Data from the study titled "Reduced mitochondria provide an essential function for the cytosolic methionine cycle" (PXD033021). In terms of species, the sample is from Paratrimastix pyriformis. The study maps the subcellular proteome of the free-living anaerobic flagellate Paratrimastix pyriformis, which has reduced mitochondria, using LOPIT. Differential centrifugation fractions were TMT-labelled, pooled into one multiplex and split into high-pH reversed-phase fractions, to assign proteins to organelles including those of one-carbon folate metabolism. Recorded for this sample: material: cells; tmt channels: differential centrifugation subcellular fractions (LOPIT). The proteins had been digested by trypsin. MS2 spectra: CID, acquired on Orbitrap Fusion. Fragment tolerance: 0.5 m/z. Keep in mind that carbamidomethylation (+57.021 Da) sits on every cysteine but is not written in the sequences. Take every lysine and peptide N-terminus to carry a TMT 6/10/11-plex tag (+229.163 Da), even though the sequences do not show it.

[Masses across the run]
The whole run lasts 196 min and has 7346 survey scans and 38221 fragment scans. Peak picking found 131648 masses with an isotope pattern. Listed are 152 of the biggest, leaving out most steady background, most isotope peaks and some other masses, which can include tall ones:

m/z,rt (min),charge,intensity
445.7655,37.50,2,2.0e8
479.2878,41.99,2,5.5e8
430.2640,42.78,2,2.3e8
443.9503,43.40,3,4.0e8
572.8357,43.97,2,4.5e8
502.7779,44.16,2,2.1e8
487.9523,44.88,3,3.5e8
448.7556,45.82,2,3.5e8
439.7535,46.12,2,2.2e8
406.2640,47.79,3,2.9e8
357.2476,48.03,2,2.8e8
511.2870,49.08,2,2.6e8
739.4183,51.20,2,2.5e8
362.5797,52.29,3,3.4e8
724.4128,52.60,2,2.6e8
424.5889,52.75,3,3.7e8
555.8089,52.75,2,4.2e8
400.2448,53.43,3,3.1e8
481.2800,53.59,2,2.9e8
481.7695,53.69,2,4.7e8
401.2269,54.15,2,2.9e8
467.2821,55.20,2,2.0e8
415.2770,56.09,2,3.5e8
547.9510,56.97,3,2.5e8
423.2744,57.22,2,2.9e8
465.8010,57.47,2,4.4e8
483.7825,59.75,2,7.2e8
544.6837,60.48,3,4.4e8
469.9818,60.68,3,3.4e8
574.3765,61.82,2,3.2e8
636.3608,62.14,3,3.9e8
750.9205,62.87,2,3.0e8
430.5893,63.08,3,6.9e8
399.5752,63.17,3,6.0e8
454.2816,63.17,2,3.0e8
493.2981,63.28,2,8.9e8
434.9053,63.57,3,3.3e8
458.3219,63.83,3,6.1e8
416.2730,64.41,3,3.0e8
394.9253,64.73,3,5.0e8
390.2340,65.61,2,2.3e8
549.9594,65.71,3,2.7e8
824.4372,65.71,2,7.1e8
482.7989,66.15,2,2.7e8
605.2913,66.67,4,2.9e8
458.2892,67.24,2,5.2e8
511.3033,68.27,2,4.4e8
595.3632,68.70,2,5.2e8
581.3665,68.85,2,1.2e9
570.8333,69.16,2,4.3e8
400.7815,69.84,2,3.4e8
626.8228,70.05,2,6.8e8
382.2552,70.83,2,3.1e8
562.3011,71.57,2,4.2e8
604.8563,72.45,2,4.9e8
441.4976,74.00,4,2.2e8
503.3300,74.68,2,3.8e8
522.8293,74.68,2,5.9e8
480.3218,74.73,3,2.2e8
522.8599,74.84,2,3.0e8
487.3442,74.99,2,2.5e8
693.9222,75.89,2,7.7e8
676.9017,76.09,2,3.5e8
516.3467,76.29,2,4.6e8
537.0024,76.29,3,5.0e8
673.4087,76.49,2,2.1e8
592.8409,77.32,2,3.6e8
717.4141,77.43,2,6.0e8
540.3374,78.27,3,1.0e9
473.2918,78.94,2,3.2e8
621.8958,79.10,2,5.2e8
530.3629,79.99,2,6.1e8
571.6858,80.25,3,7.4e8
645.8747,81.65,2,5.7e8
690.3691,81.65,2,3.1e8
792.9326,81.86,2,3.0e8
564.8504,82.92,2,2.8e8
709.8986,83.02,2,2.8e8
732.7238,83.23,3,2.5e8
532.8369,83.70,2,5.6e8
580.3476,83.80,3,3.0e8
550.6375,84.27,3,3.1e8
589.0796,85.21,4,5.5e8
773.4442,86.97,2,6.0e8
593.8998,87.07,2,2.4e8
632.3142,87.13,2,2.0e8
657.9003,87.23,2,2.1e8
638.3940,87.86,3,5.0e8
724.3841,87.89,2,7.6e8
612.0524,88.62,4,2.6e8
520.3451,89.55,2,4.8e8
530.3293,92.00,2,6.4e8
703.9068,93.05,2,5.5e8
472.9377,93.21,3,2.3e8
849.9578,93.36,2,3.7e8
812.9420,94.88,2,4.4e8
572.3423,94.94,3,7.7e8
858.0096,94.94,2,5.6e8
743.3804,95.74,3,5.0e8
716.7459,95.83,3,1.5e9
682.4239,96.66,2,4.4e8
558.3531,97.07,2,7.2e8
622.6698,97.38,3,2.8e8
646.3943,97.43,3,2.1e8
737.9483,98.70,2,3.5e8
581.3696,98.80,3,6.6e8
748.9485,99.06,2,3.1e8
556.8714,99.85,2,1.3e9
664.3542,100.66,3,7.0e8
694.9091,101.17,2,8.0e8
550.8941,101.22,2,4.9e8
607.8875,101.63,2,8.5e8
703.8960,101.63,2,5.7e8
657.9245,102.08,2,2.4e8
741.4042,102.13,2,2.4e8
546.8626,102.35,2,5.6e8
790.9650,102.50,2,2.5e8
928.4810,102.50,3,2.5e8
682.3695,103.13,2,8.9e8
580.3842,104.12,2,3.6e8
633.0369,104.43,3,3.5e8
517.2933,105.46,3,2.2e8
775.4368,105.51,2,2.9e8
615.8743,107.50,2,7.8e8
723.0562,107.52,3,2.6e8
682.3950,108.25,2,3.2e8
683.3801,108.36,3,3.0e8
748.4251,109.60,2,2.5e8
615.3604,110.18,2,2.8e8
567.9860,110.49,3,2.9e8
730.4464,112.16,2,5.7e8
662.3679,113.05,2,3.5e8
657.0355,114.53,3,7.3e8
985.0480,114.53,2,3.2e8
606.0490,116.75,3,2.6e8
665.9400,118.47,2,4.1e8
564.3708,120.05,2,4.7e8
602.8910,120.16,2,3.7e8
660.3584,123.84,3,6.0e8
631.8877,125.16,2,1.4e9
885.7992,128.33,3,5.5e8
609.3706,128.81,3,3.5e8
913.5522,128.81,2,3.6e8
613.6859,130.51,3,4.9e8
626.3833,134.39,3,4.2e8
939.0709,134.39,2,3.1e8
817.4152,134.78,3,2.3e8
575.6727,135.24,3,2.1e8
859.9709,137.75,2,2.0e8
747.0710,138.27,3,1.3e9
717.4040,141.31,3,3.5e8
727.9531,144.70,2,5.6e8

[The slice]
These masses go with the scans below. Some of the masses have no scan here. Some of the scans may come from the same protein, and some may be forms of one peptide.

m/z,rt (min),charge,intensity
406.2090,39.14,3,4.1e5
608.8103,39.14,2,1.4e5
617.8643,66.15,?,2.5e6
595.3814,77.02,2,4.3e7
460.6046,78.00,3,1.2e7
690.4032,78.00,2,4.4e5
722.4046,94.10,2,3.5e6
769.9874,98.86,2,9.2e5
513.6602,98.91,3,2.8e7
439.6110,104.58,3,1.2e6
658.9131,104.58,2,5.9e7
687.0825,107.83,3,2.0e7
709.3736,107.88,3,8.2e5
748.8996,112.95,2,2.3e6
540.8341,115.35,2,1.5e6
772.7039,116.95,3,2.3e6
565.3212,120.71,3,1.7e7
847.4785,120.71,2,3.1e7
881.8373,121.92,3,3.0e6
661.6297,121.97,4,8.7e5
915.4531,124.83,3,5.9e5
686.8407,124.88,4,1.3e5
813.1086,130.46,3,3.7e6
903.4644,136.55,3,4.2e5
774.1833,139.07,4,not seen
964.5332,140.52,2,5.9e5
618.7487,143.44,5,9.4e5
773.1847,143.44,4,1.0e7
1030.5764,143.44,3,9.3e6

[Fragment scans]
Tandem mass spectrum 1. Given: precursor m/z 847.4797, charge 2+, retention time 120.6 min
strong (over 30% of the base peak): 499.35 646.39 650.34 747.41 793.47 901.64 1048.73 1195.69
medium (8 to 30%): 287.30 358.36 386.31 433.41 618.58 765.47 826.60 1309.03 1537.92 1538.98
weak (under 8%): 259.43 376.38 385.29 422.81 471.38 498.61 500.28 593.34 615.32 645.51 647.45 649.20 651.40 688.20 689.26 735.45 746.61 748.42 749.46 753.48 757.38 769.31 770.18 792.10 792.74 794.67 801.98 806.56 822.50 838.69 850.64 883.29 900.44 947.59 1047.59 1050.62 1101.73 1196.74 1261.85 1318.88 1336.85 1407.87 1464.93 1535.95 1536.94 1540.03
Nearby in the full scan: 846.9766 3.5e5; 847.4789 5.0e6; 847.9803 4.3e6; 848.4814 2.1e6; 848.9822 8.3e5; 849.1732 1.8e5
Candidate: GVLFFGPPGCGK 99%
Ions assigned:
287.30	b1
358.36	a2 or y1-18
376.38	y1
386.31	b2
422.81	y6^2
433.41	y2
471.38	a3
499.35	b3
500.28	b3 iso1
593.34	y3
618.58	a4
646.39	b4
647.45	b4 iso1
650.34	y4
651.40	y4 iso1
747.41	y5
748.42	y5 iso1
765.47	a5
793.47	b5
822.50	a6
826.60	y6-18
838.69	precursor-18^2
850.64	b6
901.64	y7
947.59	b7
1048.73	y8
1101.73	b9
1195.69	y9
1196.74	y9 iso1
1261.85	b10
1309.03	y10
1318.88	b11
1407.87	y11

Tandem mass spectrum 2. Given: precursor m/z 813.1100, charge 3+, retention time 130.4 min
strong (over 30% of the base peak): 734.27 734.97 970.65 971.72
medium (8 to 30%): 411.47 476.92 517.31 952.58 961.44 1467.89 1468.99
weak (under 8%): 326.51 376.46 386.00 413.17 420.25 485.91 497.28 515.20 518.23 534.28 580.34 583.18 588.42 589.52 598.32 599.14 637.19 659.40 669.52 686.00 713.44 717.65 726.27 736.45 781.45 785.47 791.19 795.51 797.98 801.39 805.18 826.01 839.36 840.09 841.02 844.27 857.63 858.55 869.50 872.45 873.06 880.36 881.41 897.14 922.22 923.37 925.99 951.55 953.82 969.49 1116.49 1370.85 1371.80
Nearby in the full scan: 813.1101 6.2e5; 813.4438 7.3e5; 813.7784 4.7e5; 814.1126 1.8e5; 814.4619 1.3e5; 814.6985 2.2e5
Candidate: APVTATSLPPPFCPLAAPGTSR 99%
Ions assigned:
420.25	y4
476.92	b8-18^2
517.31	y5
518.23	y5 iso1
588.42	y6
589.52	y6 iso1
598.32	b4
659.40	y7
669.52	b5
734.27	y14^2
791.19	y15^2
857.63	b7
858.55	b7 iso1
869.50	y9
961.44	b17^2
970.65	b8
971.72	b8 iso1
1370.85	y13
1467.89	y14

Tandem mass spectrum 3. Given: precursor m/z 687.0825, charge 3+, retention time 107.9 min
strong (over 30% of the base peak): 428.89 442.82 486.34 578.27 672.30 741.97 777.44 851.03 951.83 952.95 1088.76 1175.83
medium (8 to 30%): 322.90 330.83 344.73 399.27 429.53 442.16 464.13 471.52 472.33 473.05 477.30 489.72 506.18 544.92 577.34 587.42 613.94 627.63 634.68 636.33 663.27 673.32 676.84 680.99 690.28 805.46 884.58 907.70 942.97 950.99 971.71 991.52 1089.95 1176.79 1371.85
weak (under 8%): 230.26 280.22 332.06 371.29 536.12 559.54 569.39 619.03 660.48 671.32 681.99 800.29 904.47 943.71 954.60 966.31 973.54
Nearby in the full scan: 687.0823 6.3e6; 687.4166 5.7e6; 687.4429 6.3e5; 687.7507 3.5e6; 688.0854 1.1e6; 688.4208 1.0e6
Candidate: KTPVSPSVDLAFIAR 99%
Ions assigned:
344.73	b2^2
442.82	b4^2
486.34	b5^2
506.18	y4
544.92	y10^2
559.54	a1
569.39	b7-18^2
577.34	y5
578.27	b7^2
587.42	b1
619.03	b8-18^2
660.48	a2
690.28	y6
741.97	b10^2
777.44	b11^2
805.46	y7
851.03	b12^2
884.58	b4
904.47	y8
907.70	b13^2
942.97	b14^2
954.60	b5-17
971.71	b5
973.54	y9-18
991.52	y9
1088.76	y10
1089.95	y10 iso1
1175.83	y11
1176.79	y11 iso1
1371.85	y13

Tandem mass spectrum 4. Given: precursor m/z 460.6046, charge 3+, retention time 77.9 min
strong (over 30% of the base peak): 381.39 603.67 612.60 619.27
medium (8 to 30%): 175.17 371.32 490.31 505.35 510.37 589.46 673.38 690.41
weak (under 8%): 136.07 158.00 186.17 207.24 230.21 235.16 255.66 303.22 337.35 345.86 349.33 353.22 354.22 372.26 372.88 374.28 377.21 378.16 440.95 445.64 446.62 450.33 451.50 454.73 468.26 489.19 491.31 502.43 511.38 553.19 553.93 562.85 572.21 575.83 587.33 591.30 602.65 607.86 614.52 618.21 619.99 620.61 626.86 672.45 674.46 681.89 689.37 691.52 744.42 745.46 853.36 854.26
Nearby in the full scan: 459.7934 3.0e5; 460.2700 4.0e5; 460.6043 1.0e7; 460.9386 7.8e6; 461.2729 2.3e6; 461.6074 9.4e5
Candidate: FLEAYRPVR 99%
Ions assigned:
136.07	Imm-Y
175.17	y1
354.22	y3-17
371.32	y3
372.26	y3 iso1
377.21	b1
378.16	b1 iso1
381.39	y6^2
490.31	b2
491.31	b2 iso1
502.43	y8^2
505.35	b6^2
510.37	y4-17
511.38	y4-17 iso1
553.93	b7^2
591.30	a3
603.67	b8^2
619.27	b3
673.38	y5-17
674.46	y5-17 iso1
690.41	y5 or b4
744.42	y6-17
745.46	y6-17 iso1

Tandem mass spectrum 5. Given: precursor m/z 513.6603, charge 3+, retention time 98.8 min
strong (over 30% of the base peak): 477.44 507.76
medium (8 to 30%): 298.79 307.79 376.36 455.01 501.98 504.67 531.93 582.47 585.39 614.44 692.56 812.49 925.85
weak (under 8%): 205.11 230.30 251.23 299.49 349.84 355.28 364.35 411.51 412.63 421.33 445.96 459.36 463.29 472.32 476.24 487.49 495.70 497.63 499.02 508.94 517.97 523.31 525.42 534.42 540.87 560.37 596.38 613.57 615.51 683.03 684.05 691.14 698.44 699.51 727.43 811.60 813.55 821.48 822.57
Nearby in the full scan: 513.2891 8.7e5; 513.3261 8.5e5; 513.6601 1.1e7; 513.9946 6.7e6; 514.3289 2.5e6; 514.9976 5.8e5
Candidate: LEILNIHTK 99%
Ions assigned:
307.79	y3^2
355.28	y4-18^2
364.35	y4^2
376.36	y1
421.33	y5^2
459.36	y2-18
472.32	b2
477.44	y2
507.76	precursor-18^3
531.93	b7^2
534.42	y7^2
582.47	b8^2
585.39	b3
596.38	y3-18
614.44	y3
615.51	y3 iso1
698.44	b4
699.51	b4 iso1
812.49	b5
813.55	b5 iso1
925.85	b6

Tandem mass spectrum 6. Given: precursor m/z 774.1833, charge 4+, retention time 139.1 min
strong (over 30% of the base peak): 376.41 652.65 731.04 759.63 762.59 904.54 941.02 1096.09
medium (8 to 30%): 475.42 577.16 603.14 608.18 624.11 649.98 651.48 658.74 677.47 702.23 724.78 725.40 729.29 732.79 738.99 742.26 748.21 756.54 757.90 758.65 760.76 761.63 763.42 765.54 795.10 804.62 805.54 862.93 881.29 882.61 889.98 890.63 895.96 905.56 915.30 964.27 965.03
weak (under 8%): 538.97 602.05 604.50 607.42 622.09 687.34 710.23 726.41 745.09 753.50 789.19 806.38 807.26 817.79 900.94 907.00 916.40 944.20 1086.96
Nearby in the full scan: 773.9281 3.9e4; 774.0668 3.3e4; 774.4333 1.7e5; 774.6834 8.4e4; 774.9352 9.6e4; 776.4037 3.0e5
Candidate: EFAVEVPNVTW[Trp->Kynurenin]ADVGGLEDVKK 90%
Ions assigned:
376.41	y1
538.97	y5^2
577.16	b3
624.11	y7^2
652.65	y8^2
702.23	y9^2
731.04	y16^3
753.50	b11^2
759.63	y10^2
789.19	b12^2
795.10	y11^2
805.54	b5
806.38	b5 iso1
889.98	y12^2
895.96	b14^2
904.54	b6
905.56	b6 iso1
941.02	y13^2
944.20	b16-18^2
1096.09	y16^2

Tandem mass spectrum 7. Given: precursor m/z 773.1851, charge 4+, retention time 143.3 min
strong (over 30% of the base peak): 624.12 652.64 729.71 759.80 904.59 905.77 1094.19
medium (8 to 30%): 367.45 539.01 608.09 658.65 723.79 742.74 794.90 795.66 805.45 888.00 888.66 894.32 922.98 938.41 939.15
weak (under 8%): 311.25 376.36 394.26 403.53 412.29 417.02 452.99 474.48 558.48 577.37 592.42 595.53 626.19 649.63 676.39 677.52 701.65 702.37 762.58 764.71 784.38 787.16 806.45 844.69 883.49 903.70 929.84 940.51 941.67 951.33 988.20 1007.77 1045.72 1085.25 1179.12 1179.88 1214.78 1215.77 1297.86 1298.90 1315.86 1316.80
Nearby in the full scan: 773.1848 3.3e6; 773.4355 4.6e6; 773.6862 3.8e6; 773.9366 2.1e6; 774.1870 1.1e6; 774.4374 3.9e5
Compared with scan 6, the neutral mass is about 3.99 Da lighter. Recurring here: scan 6's b5, b6, y1, y5^2, y7^2, y8^2, y10^2 and y11^2. Moved by the same mass, divided by the ion's charge: scan 6's b14^2 to 894.32, y12^2 to 888.00, y16^3 to 729.71.
Candidate: EFAVEVPNVTWADVGGLEDVKK 99%
Ions assigned:
367.45	y2^2
376.36	y1
417.02	y3^2
474.48	y4^2
539.01	y5^2
577.37	b3
595.53	y6^2
608.09	b9^2
624.12	y7^2
626.19	y13^3
652.64	y8^2
676.39	b4
677.52	b4 iso1
723.79	y16-18^3 or y16-17^3
729.71	y16^3
742.74	b11-18^2
759.80	y10^2
794.90	y11^2
805.45	b5
806.45	b5 iso1
844.69	b13^2
888.00	y12^2
894.32	b14^2
904.59	b6
905.77	b6 iso1
938.41	y13^2
988.20	y14^2
1007.77	b17^2
1214.78	b9
1215.77	b9 iso1

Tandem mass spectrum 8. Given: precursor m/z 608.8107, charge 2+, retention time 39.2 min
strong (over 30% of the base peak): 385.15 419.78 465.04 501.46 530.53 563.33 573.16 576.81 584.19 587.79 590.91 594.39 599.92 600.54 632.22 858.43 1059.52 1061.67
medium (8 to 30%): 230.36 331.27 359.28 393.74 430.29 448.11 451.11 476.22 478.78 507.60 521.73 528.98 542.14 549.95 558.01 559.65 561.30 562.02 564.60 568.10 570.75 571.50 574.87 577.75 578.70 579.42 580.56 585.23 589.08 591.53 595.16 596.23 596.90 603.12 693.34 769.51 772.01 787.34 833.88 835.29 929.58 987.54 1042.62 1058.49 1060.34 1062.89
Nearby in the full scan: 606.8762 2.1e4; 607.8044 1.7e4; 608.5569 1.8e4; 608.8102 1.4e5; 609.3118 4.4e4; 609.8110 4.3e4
Candidate: EAAMHCIR 98%
Ions assigned:
331.27	a1
359.28	b1
430.29	b2
448.11	y3
501.46	b3
599.92	precursor-18^2
632.22	b4
769.51	b5
787.34	y6
858.43	y7
929.58	b6
1042.62	b7

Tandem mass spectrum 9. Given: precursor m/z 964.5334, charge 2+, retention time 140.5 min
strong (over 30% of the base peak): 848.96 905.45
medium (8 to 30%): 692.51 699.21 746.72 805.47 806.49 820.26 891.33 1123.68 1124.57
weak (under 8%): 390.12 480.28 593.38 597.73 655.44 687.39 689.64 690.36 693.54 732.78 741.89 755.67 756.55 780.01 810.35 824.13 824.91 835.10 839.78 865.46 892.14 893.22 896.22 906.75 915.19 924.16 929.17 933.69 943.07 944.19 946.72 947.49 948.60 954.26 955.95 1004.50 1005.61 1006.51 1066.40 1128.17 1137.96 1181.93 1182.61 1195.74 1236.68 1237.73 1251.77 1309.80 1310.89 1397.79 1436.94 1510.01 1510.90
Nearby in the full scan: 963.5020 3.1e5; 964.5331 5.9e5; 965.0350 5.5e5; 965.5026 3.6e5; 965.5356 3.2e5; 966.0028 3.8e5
Candidate: HILVLPYEDSIEGLT 99%
Ions assigned:
480.28	b2
593.38	b3
692.51	b4
693.54	b4 iso1
699.21	b10^2
746.72	b11-18^2
805.47	b5
820.26	b12^2
848.96	b13^2
905.45	b14^2
1123.68	y10
1236.68	y11
1309.80	b9
1310.89	b9 iso1
1510.01	b11

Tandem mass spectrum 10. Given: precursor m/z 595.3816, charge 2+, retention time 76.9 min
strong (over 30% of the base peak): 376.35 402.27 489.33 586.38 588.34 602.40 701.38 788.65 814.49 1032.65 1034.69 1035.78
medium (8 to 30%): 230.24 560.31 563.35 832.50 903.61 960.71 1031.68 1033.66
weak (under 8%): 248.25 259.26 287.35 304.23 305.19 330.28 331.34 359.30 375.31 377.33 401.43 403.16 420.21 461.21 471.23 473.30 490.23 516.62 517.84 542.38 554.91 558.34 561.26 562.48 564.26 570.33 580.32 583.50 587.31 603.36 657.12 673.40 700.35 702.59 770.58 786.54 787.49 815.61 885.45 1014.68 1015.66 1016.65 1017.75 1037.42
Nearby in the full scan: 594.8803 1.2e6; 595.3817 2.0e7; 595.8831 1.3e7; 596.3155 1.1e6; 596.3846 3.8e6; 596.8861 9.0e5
Candidate: GDSVIIK 99%
Ions assigned:
259.26	a1
287.35	b1
359.30	y1-17
376.35	y1
377.33	y1 iso1
402.27	b2
403.16	b2 iso1
461.21	a3
471.23	b3-18
489.33	b3 or y2
560.31	a4
570.33	b4-18
586.38	precursor-18^2
588.34	b4
602.40	y3
603.36	y3 iso1
673.40	a5
701.38	b5
770.58	y5-18
786.54	a6
788.65	y5
814.49	b6
815.61	b6 iso1
903.61	y6

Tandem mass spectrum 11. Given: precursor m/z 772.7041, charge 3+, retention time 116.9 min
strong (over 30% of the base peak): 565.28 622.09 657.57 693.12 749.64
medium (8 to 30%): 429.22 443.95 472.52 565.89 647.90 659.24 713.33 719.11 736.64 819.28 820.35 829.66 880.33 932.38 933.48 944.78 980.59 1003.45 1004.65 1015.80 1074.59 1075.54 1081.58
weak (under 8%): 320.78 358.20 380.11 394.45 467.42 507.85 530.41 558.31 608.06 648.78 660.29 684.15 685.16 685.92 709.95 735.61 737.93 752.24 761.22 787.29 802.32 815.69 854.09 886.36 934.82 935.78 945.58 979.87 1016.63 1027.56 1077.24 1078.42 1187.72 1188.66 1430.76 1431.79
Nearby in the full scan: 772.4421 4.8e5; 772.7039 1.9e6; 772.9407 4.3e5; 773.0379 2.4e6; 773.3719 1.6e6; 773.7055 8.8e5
Candidate: DTHGFVGADLAALCTEAAMH 99%
Ions assigned:
320.78	b4^2
358.20	y3
429.22	y4
443.95	b6^2
472.52	b7^2
507.85	b8^2
558.31	y5
565.28	b9^2 or b3-18
622.09	b10^2
657.57	b11^2
659.24	y6
660.29	y6 iso1
693.12	b12^2
749.64	b13^2
787.29	b5
819.28	y7
820.35	y7 iso1
829.66	b14^2
880.33	b15^2
886.36	b6
932.38	y8
944.78	b16^2
979.87	b17^2
1003.45	y9
1015.80	b18^2
1074.59	y10
1075.54	y10 iso1
1430.76	y14

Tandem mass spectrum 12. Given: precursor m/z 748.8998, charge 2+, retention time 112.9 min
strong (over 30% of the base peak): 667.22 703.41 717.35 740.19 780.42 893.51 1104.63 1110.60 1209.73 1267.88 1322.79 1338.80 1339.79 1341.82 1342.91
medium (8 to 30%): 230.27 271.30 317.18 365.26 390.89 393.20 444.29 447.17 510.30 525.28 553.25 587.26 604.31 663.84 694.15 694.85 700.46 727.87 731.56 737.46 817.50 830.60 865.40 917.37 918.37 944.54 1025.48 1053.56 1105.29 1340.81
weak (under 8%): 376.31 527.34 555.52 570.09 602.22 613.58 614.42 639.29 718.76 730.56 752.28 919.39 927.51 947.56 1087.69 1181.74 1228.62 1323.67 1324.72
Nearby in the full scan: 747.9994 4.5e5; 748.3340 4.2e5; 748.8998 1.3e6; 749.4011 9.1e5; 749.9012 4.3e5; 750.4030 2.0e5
Candidate: YCNLLCGVIR 99%
Ions assigned:
271.30	y2-17
365.26	a1
393.20	b1
444.29	y4
525.28	a2
553.25	b2
587.26	y5-17
604.31	y5
639.29	a3
667.22	b3
700.46	y6-17
717.35	y6
740.19	precursor-18^2
752.28	a4
780.42	b4
830.60	y7
893.51	b5
927.51	y8-17
944.54	y8
1053.56	b6
1087.69	y9-17
1104.63	y9
1110.60	b7
1181.74	a8
1209.73	b8
1322.79	b9
1323.67	b9 iso1

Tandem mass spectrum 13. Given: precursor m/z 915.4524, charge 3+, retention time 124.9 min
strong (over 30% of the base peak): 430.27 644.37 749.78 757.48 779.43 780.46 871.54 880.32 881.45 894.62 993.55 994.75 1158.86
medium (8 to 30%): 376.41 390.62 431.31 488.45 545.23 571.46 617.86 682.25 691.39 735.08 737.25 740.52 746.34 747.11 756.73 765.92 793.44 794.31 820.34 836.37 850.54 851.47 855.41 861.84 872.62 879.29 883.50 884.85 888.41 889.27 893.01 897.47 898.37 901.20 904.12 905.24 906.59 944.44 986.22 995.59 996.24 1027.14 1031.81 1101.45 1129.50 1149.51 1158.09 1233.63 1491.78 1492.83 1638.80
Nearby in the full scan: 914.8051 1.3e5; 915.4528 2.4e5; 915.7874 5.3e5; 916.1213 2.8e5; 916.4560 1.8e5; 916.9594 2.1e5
Candidate: DLSVLNCSDEEFILTPHDPASR 99%
Ions assigned:
430.27	y4
431.31	y4 iso1
545.23	y5
644.37	b4
682.25	y6
746.34	b11^2
756.73	y13^2
757.48	b5
779.43	y7
780.46	y7 iso1
871.54	b6
872.62	b6 iso1
880.32	y8
881.45	y8 iso1
993.55	y9
1158.09	b18^2
1233.63	b9
1491.78	b11
1492.83	b11 iso1
1638.80	b12

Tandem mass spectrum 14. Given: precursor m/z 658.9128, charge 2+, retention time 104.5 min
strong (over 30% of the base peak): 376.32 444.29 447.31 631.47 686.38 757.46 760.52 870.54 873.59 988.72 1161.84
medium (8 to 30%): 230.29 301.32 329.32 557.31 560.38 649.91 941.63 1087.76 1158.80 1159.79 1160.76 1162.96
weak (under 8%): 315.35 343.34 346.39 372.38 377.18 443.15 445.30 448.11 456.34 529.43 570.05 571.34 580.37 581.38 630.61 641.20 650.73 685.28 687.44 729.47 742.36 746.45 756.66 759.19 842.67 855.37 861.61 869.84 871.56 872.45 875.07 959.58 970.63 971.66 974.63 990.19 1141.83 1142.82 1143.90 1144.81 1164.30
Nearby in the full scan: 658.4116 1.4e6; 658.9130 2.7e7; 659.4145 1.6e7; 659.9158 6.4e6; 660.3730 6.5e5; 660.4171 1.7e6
Candidate: VDLEAIAK 99%
Ions assigned:
301.32	a1
329.32	b1
376.32	y1
377.18	y1 iso1
444.29	b2
445.30	b2 iso1
447.31	y2
448.11	y2 iso1
529.43	a3
557.31	b3
560.38	y3
631.47	y4
649.91	precursor-18^2
686.38	b4
687.44	b4 iso1
757.46	b5
760.52	y5
870.54	b6
871.56	b6 iso1
873.59	y6
941.63	b7
970.63	y7-18
971.66	y7-17
988.72	y7

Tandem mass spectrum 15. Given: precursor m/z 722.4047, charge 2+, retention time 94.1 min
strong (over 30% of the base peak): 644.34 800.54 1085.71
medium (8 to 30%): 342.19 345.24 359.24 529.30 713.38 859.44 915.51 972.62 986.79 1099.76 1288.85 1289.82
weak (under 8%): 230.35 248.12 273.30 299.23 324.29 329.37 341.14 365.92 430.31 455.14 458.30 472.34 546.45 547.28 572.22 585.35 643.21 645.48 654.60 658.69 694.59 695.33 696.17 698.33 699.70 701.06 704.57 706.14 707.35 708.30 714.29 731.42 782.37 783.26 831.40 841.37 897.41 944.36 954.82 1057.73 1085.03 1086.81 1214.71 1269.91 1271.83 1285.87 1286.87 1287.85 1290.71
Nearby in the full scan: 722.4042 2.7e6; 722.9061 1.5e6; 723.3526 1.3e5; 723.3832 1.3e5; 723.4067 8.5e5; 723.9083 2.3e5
Candidate: DLADSQLLPSR 99%
Ions assigned:
342.19	y3-17
345.24	b1
359.24	y3
430.31	a2
458.30	b2
472.34	y4
529.30	b3
585.35	y5
644.34	b4
645.48	b4 iso1
731.42	b5
782.37	y7-18
783.26	y7-18 iso1
800.54	y7
841.37	b6-18
859.44	b6
915.51	y8
972.62	b7
1085.71	b8
1086.81	b8 iso1
1099.76	y10
1269.91	b10

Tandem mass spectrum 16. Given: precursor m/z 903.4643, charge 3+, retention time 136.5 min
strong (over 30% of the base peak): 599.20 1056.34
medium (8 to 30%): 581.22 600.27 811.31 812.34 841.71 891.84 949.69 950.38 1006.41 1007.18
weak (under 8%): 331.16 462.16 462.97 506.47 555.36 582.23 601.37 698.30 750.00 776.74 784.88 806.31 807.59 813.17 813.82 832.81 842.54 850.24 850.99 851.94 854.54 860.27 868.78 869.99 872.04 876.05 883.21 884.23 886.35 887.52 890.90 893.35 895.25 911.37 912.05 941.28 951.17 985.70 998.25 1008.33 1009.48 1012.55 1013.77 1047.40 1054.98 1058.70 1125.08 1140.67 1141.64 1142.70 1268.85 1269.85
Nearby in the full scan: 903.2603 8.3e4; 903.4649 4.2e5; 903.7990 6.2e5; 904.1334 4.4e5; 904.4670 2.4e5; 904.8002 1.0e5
Candidate: LLVDDNLQQDDNSVVLVHPNTM 90%
Ions assigned:
462.16	y4
555.36	b3
581.22	y5-18
599.20	y5
600.27	y5 iso1
698.30	y6
811.31	y7
841.71	b13-18^2
949.69	b15^2
1006.41	b16^2
1012.55	b7
1140.67	b8
1268.85	b9
1269.85	b9 iso1

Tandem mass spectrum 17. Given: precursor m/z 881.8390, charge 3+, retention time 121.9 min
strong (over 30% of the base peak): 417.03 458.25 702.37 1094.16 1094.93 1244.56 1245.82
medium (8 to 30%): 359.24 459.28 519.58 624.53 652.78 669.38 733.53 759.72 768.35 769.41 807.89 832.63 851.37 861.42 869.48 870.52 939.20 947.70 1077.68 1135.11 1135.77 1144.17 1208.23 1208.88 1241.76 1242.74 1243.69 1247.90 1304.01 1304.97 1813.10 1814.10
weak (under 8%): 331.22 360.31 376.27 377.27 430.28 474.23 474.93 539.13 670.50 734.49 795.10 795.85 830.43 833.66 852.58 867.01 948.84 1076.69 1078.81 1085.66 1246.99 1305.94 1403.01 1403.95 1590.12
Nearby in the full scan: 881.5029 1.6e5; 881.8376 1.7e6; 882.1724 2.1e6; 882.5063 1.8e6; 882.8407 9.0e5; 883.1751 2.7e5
Against scan 7, this peptide measures about 446.22 Da lighter. Shared peaks include that scan's y1, y3^2, y4^2, y5^2, y8^2, y10^2 and y11^2. Shifted by that mass: that scan's b5 to 359.24 (b1 here), b6 to 458.25 (b2 here), b9 to 768.35 (b5 here).
Candidate: EVPNVTWADVGGLEDVKK 99%
Ions assigned:
331.22	a1
359.24	b1
360.31	b1 iso1
376.27	y1
417.03	y3^2
430.28	a2
458.25	b2
459.28	b2 iso1
474.23	y4^2
539.13	y5^2
652.78	y8^2
669.38	b4
670.50	b4 iso1
702.37	y9^2
733.53	y2
759.72	y10^2
768.35	b5
769.41	b5 iso1
795.10	y11^2
832.63	y3
851.37	b6-18
869.48	b6
947.70	y4
948.84	y4 iso1
1076.69	y5
1135.11	b17^2
1241.76	b9
1304.01	y8
1403.01	y9

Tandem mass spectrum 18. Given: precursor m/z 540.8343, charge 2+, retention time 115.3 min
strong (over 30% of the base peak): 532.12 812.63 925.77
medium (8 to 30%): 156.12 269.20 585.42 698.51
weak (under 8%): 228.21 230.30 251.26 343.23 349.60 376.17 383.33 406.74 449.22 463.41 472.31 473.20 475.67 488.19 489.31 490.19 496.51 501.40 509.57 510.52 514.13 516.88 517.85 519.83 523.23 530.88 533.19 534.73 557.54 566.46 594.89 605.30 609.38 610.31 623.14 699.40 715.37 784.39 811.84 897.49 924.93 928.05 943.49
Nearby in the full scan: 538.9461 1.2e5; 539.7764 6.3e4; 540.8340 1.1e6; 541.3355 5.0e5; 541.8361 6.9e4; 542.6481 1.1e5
Compared with scan 5, the neutral mass is about 458.31 Da lighter. Shared peaks include that scan's b2, b3, b4, b5 and b6. Shifted by that mass: scan 5's y3 to 156.12 (y1 here).
Candidate: LEILNIH 99%
Ions assigned:
156.12	y1
269.20	y2
383.33	y3
472.31	b2
473.20	b2 iso1
532.12	precursor-18^2
557.54	a3
585.42	b3
609.38	y5
610.31	y5 iso1
698.51	b4
699.40	b4 iso1
812.63	b5
925.77	b6

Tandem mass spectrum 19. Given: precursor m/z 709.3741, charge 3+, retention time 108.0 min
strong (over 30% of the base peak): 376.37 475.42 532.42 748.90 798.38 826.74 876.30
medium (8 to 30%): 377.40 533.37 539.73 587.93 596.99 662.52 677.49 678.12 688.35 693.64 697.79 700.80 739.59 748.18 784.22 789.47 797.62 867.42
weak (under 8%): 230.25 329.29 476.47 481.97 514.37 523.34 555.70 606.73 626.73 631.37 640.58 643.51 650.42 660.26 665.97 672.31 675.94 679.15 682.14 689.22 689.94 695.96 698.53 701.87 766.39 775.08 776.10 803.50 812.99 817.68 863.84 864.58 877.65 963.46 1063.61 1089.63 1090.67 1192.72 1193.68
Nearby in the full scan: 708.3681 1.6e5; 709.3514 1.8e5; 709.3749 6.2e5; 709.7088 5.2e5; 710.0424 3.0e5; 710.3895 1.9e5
Candidate: VM[Oxidation]NQMLTEMDGVGVK 55% / VMNQM[Oxidation]LTEMDGVGVK 45%
Ions assigned under the best match:
329.29	b1
376.37	y1
377.40	y1 iso1
475.42	y2
514.37	y3-18
532.42	y3 or y8^2
587.93	b8-18^2
596.99	b8^2
631.37	y4
662.52	b9^2
688.35	y5
689.22	y5 iso1
739.59	b11-18^2
748.18	b11^2
803.50	y6
826.74	b13^2
867.42	b14-18^2 or b14-17^2
876.30	b14^2
1192.72	b8

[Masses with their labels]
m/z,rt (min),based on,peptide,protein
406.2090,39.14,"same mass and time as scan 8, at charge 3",EAAMHCIR,Cell division control protein 48 E (A0ABQ8UE22)
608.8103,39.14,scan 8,EAAMHCIR,Cell division control protein 48 E (A0ABQ8UE22)
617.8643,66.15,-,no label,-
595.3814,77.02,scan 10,GDSVIIK,Cell division control protein 48 E (A0ABQ8UE22)
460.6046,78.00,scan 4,FLEAYRPVR,Cell division control protein 48 E (A0ABQ8UE22)
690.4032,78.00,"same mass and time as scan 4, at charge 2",FLEAYRPVR,Cell division control protein 48 E (A0ABQ8UE22)
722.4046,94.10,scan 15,DLADSQLLPSR,USP domain-containing protein (A0ABQ8UIY8)
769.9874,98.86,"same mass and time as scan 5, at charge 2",LEILNIHTK,Cell division control protein 48 E (A0ABQ8UE22)
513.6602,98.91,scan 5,LEILNIHTK,Cell division control protein 48 E (A0ABQ8UE22)
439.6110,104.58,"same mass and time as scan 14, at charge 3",VDLEAIAK,Cell division control protein 48 E (A0ABQ8UE22)
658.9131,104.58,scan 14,VDLEAIAK,Cell division control protein 48 E (A0ABQ8UE22)
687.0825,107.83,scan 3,KTPVSPSVDLAFIAR,Cell division control protein 48 E (A0ABQ8UE22)
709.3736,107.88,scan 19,VM[Oxidation]NQMLTEMDGVGVK (site uncertain),Cell division control protein 48 E (A0ABQ8UE22)
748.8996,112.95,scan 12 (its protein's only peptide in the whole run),YCNLLCGVIR,Trafficking protein particle complex subunit (A0ABQ8UDG2) (rests on one peptide)
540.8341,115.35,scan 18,LEILNIH,Cell division control protein 48 E (A0ABQ8UE22)
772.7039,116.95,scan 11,DTHGFVGADLAALCTEAAMH,Cell division control protein 48 E (A0ABQ8UE22)
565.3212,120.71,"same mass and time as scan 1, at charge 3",GVLFFGPPGCGK,Cell division control protein 48 E (A0ABQ8UE22)
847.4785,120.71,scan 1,GVLFFGPPGCGK,Cell division control protein 48 E (A0ABQ8UE22)
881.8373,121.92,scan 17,EVPNVTWADVGGLEDVKK,Cell division control protein 48 E (A0ABQ8UE22)
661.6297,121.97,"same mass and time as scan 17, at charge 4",EVPNVTWADVGGLEDVKK,Cell division control protein 48 E (A0ABQ8UE22)
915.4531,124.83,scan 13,DLSVLNCSDEEFILTPHDPASR,USP domain-containing protein (A0ABQ8UIY8)
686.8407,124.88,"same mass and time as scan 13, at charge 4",DLSVLNCSDEEFILTPHDPASR,USP domain-containing protein (A0ABQ8UIY8)
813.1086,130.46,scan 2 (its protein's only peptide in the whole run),APVTATSLPPPFCPLAAPGTSR,tRNA (adenine(58)-N(1))-methyltransferase (A0ABQ8U6I9) (rests on one peptide)
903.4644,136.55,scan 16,LLVDDNLQQDDNSVVLVHPNTM,Cell division control protein 48 E (A0ABQ8UE22)
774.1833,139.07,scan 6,EFAVEVPNVTW[Trp->Kynurenin]ADVGGLEDVKK,Cell division control protein 48 E (A0ABQ8UE22)
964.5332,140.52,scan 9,HILVLPYEDSIEGLT,Cell division control protein 48 E (A0ABQ8UE22)
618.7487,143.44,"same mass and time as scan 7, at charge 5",EFAVEVPNVTWADVGGLEDVKK,Cell division control protein 48 E (A0ABQ8UE22)
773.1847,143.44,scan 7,EFAVEVPNVTWADVGGLEDVKK,Cell division control protein 48 E (A0ABQ8UE22)
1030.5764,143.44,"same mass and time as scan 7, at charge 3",EFAVEVPNVTWADVGGLEDVKK,Cell division control protein 48 E (A0ABQ8UE22)

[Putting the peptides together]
- Scans 1, 3, 4, 5, 6, 7, 8, 9, 10, 11, 14, 16, 17, 18 and 19: 14 peptides of Cell division control protein 48 E (PAPYR_6990, A0ABQ8UE22). These scans cover residues 94-115, 123-129, 182-196, 208-216, 444-452, 460-490, 532-553, 579-590, 666-680 and 729-743 of its 864 residues.
- Scans 13 and 15: 2 peptides of USP domain-containing protein (PAPYR_7907, A0ABQ8UIY8). These scans cover residues 677-698 and 948-958 of its 1945 residues.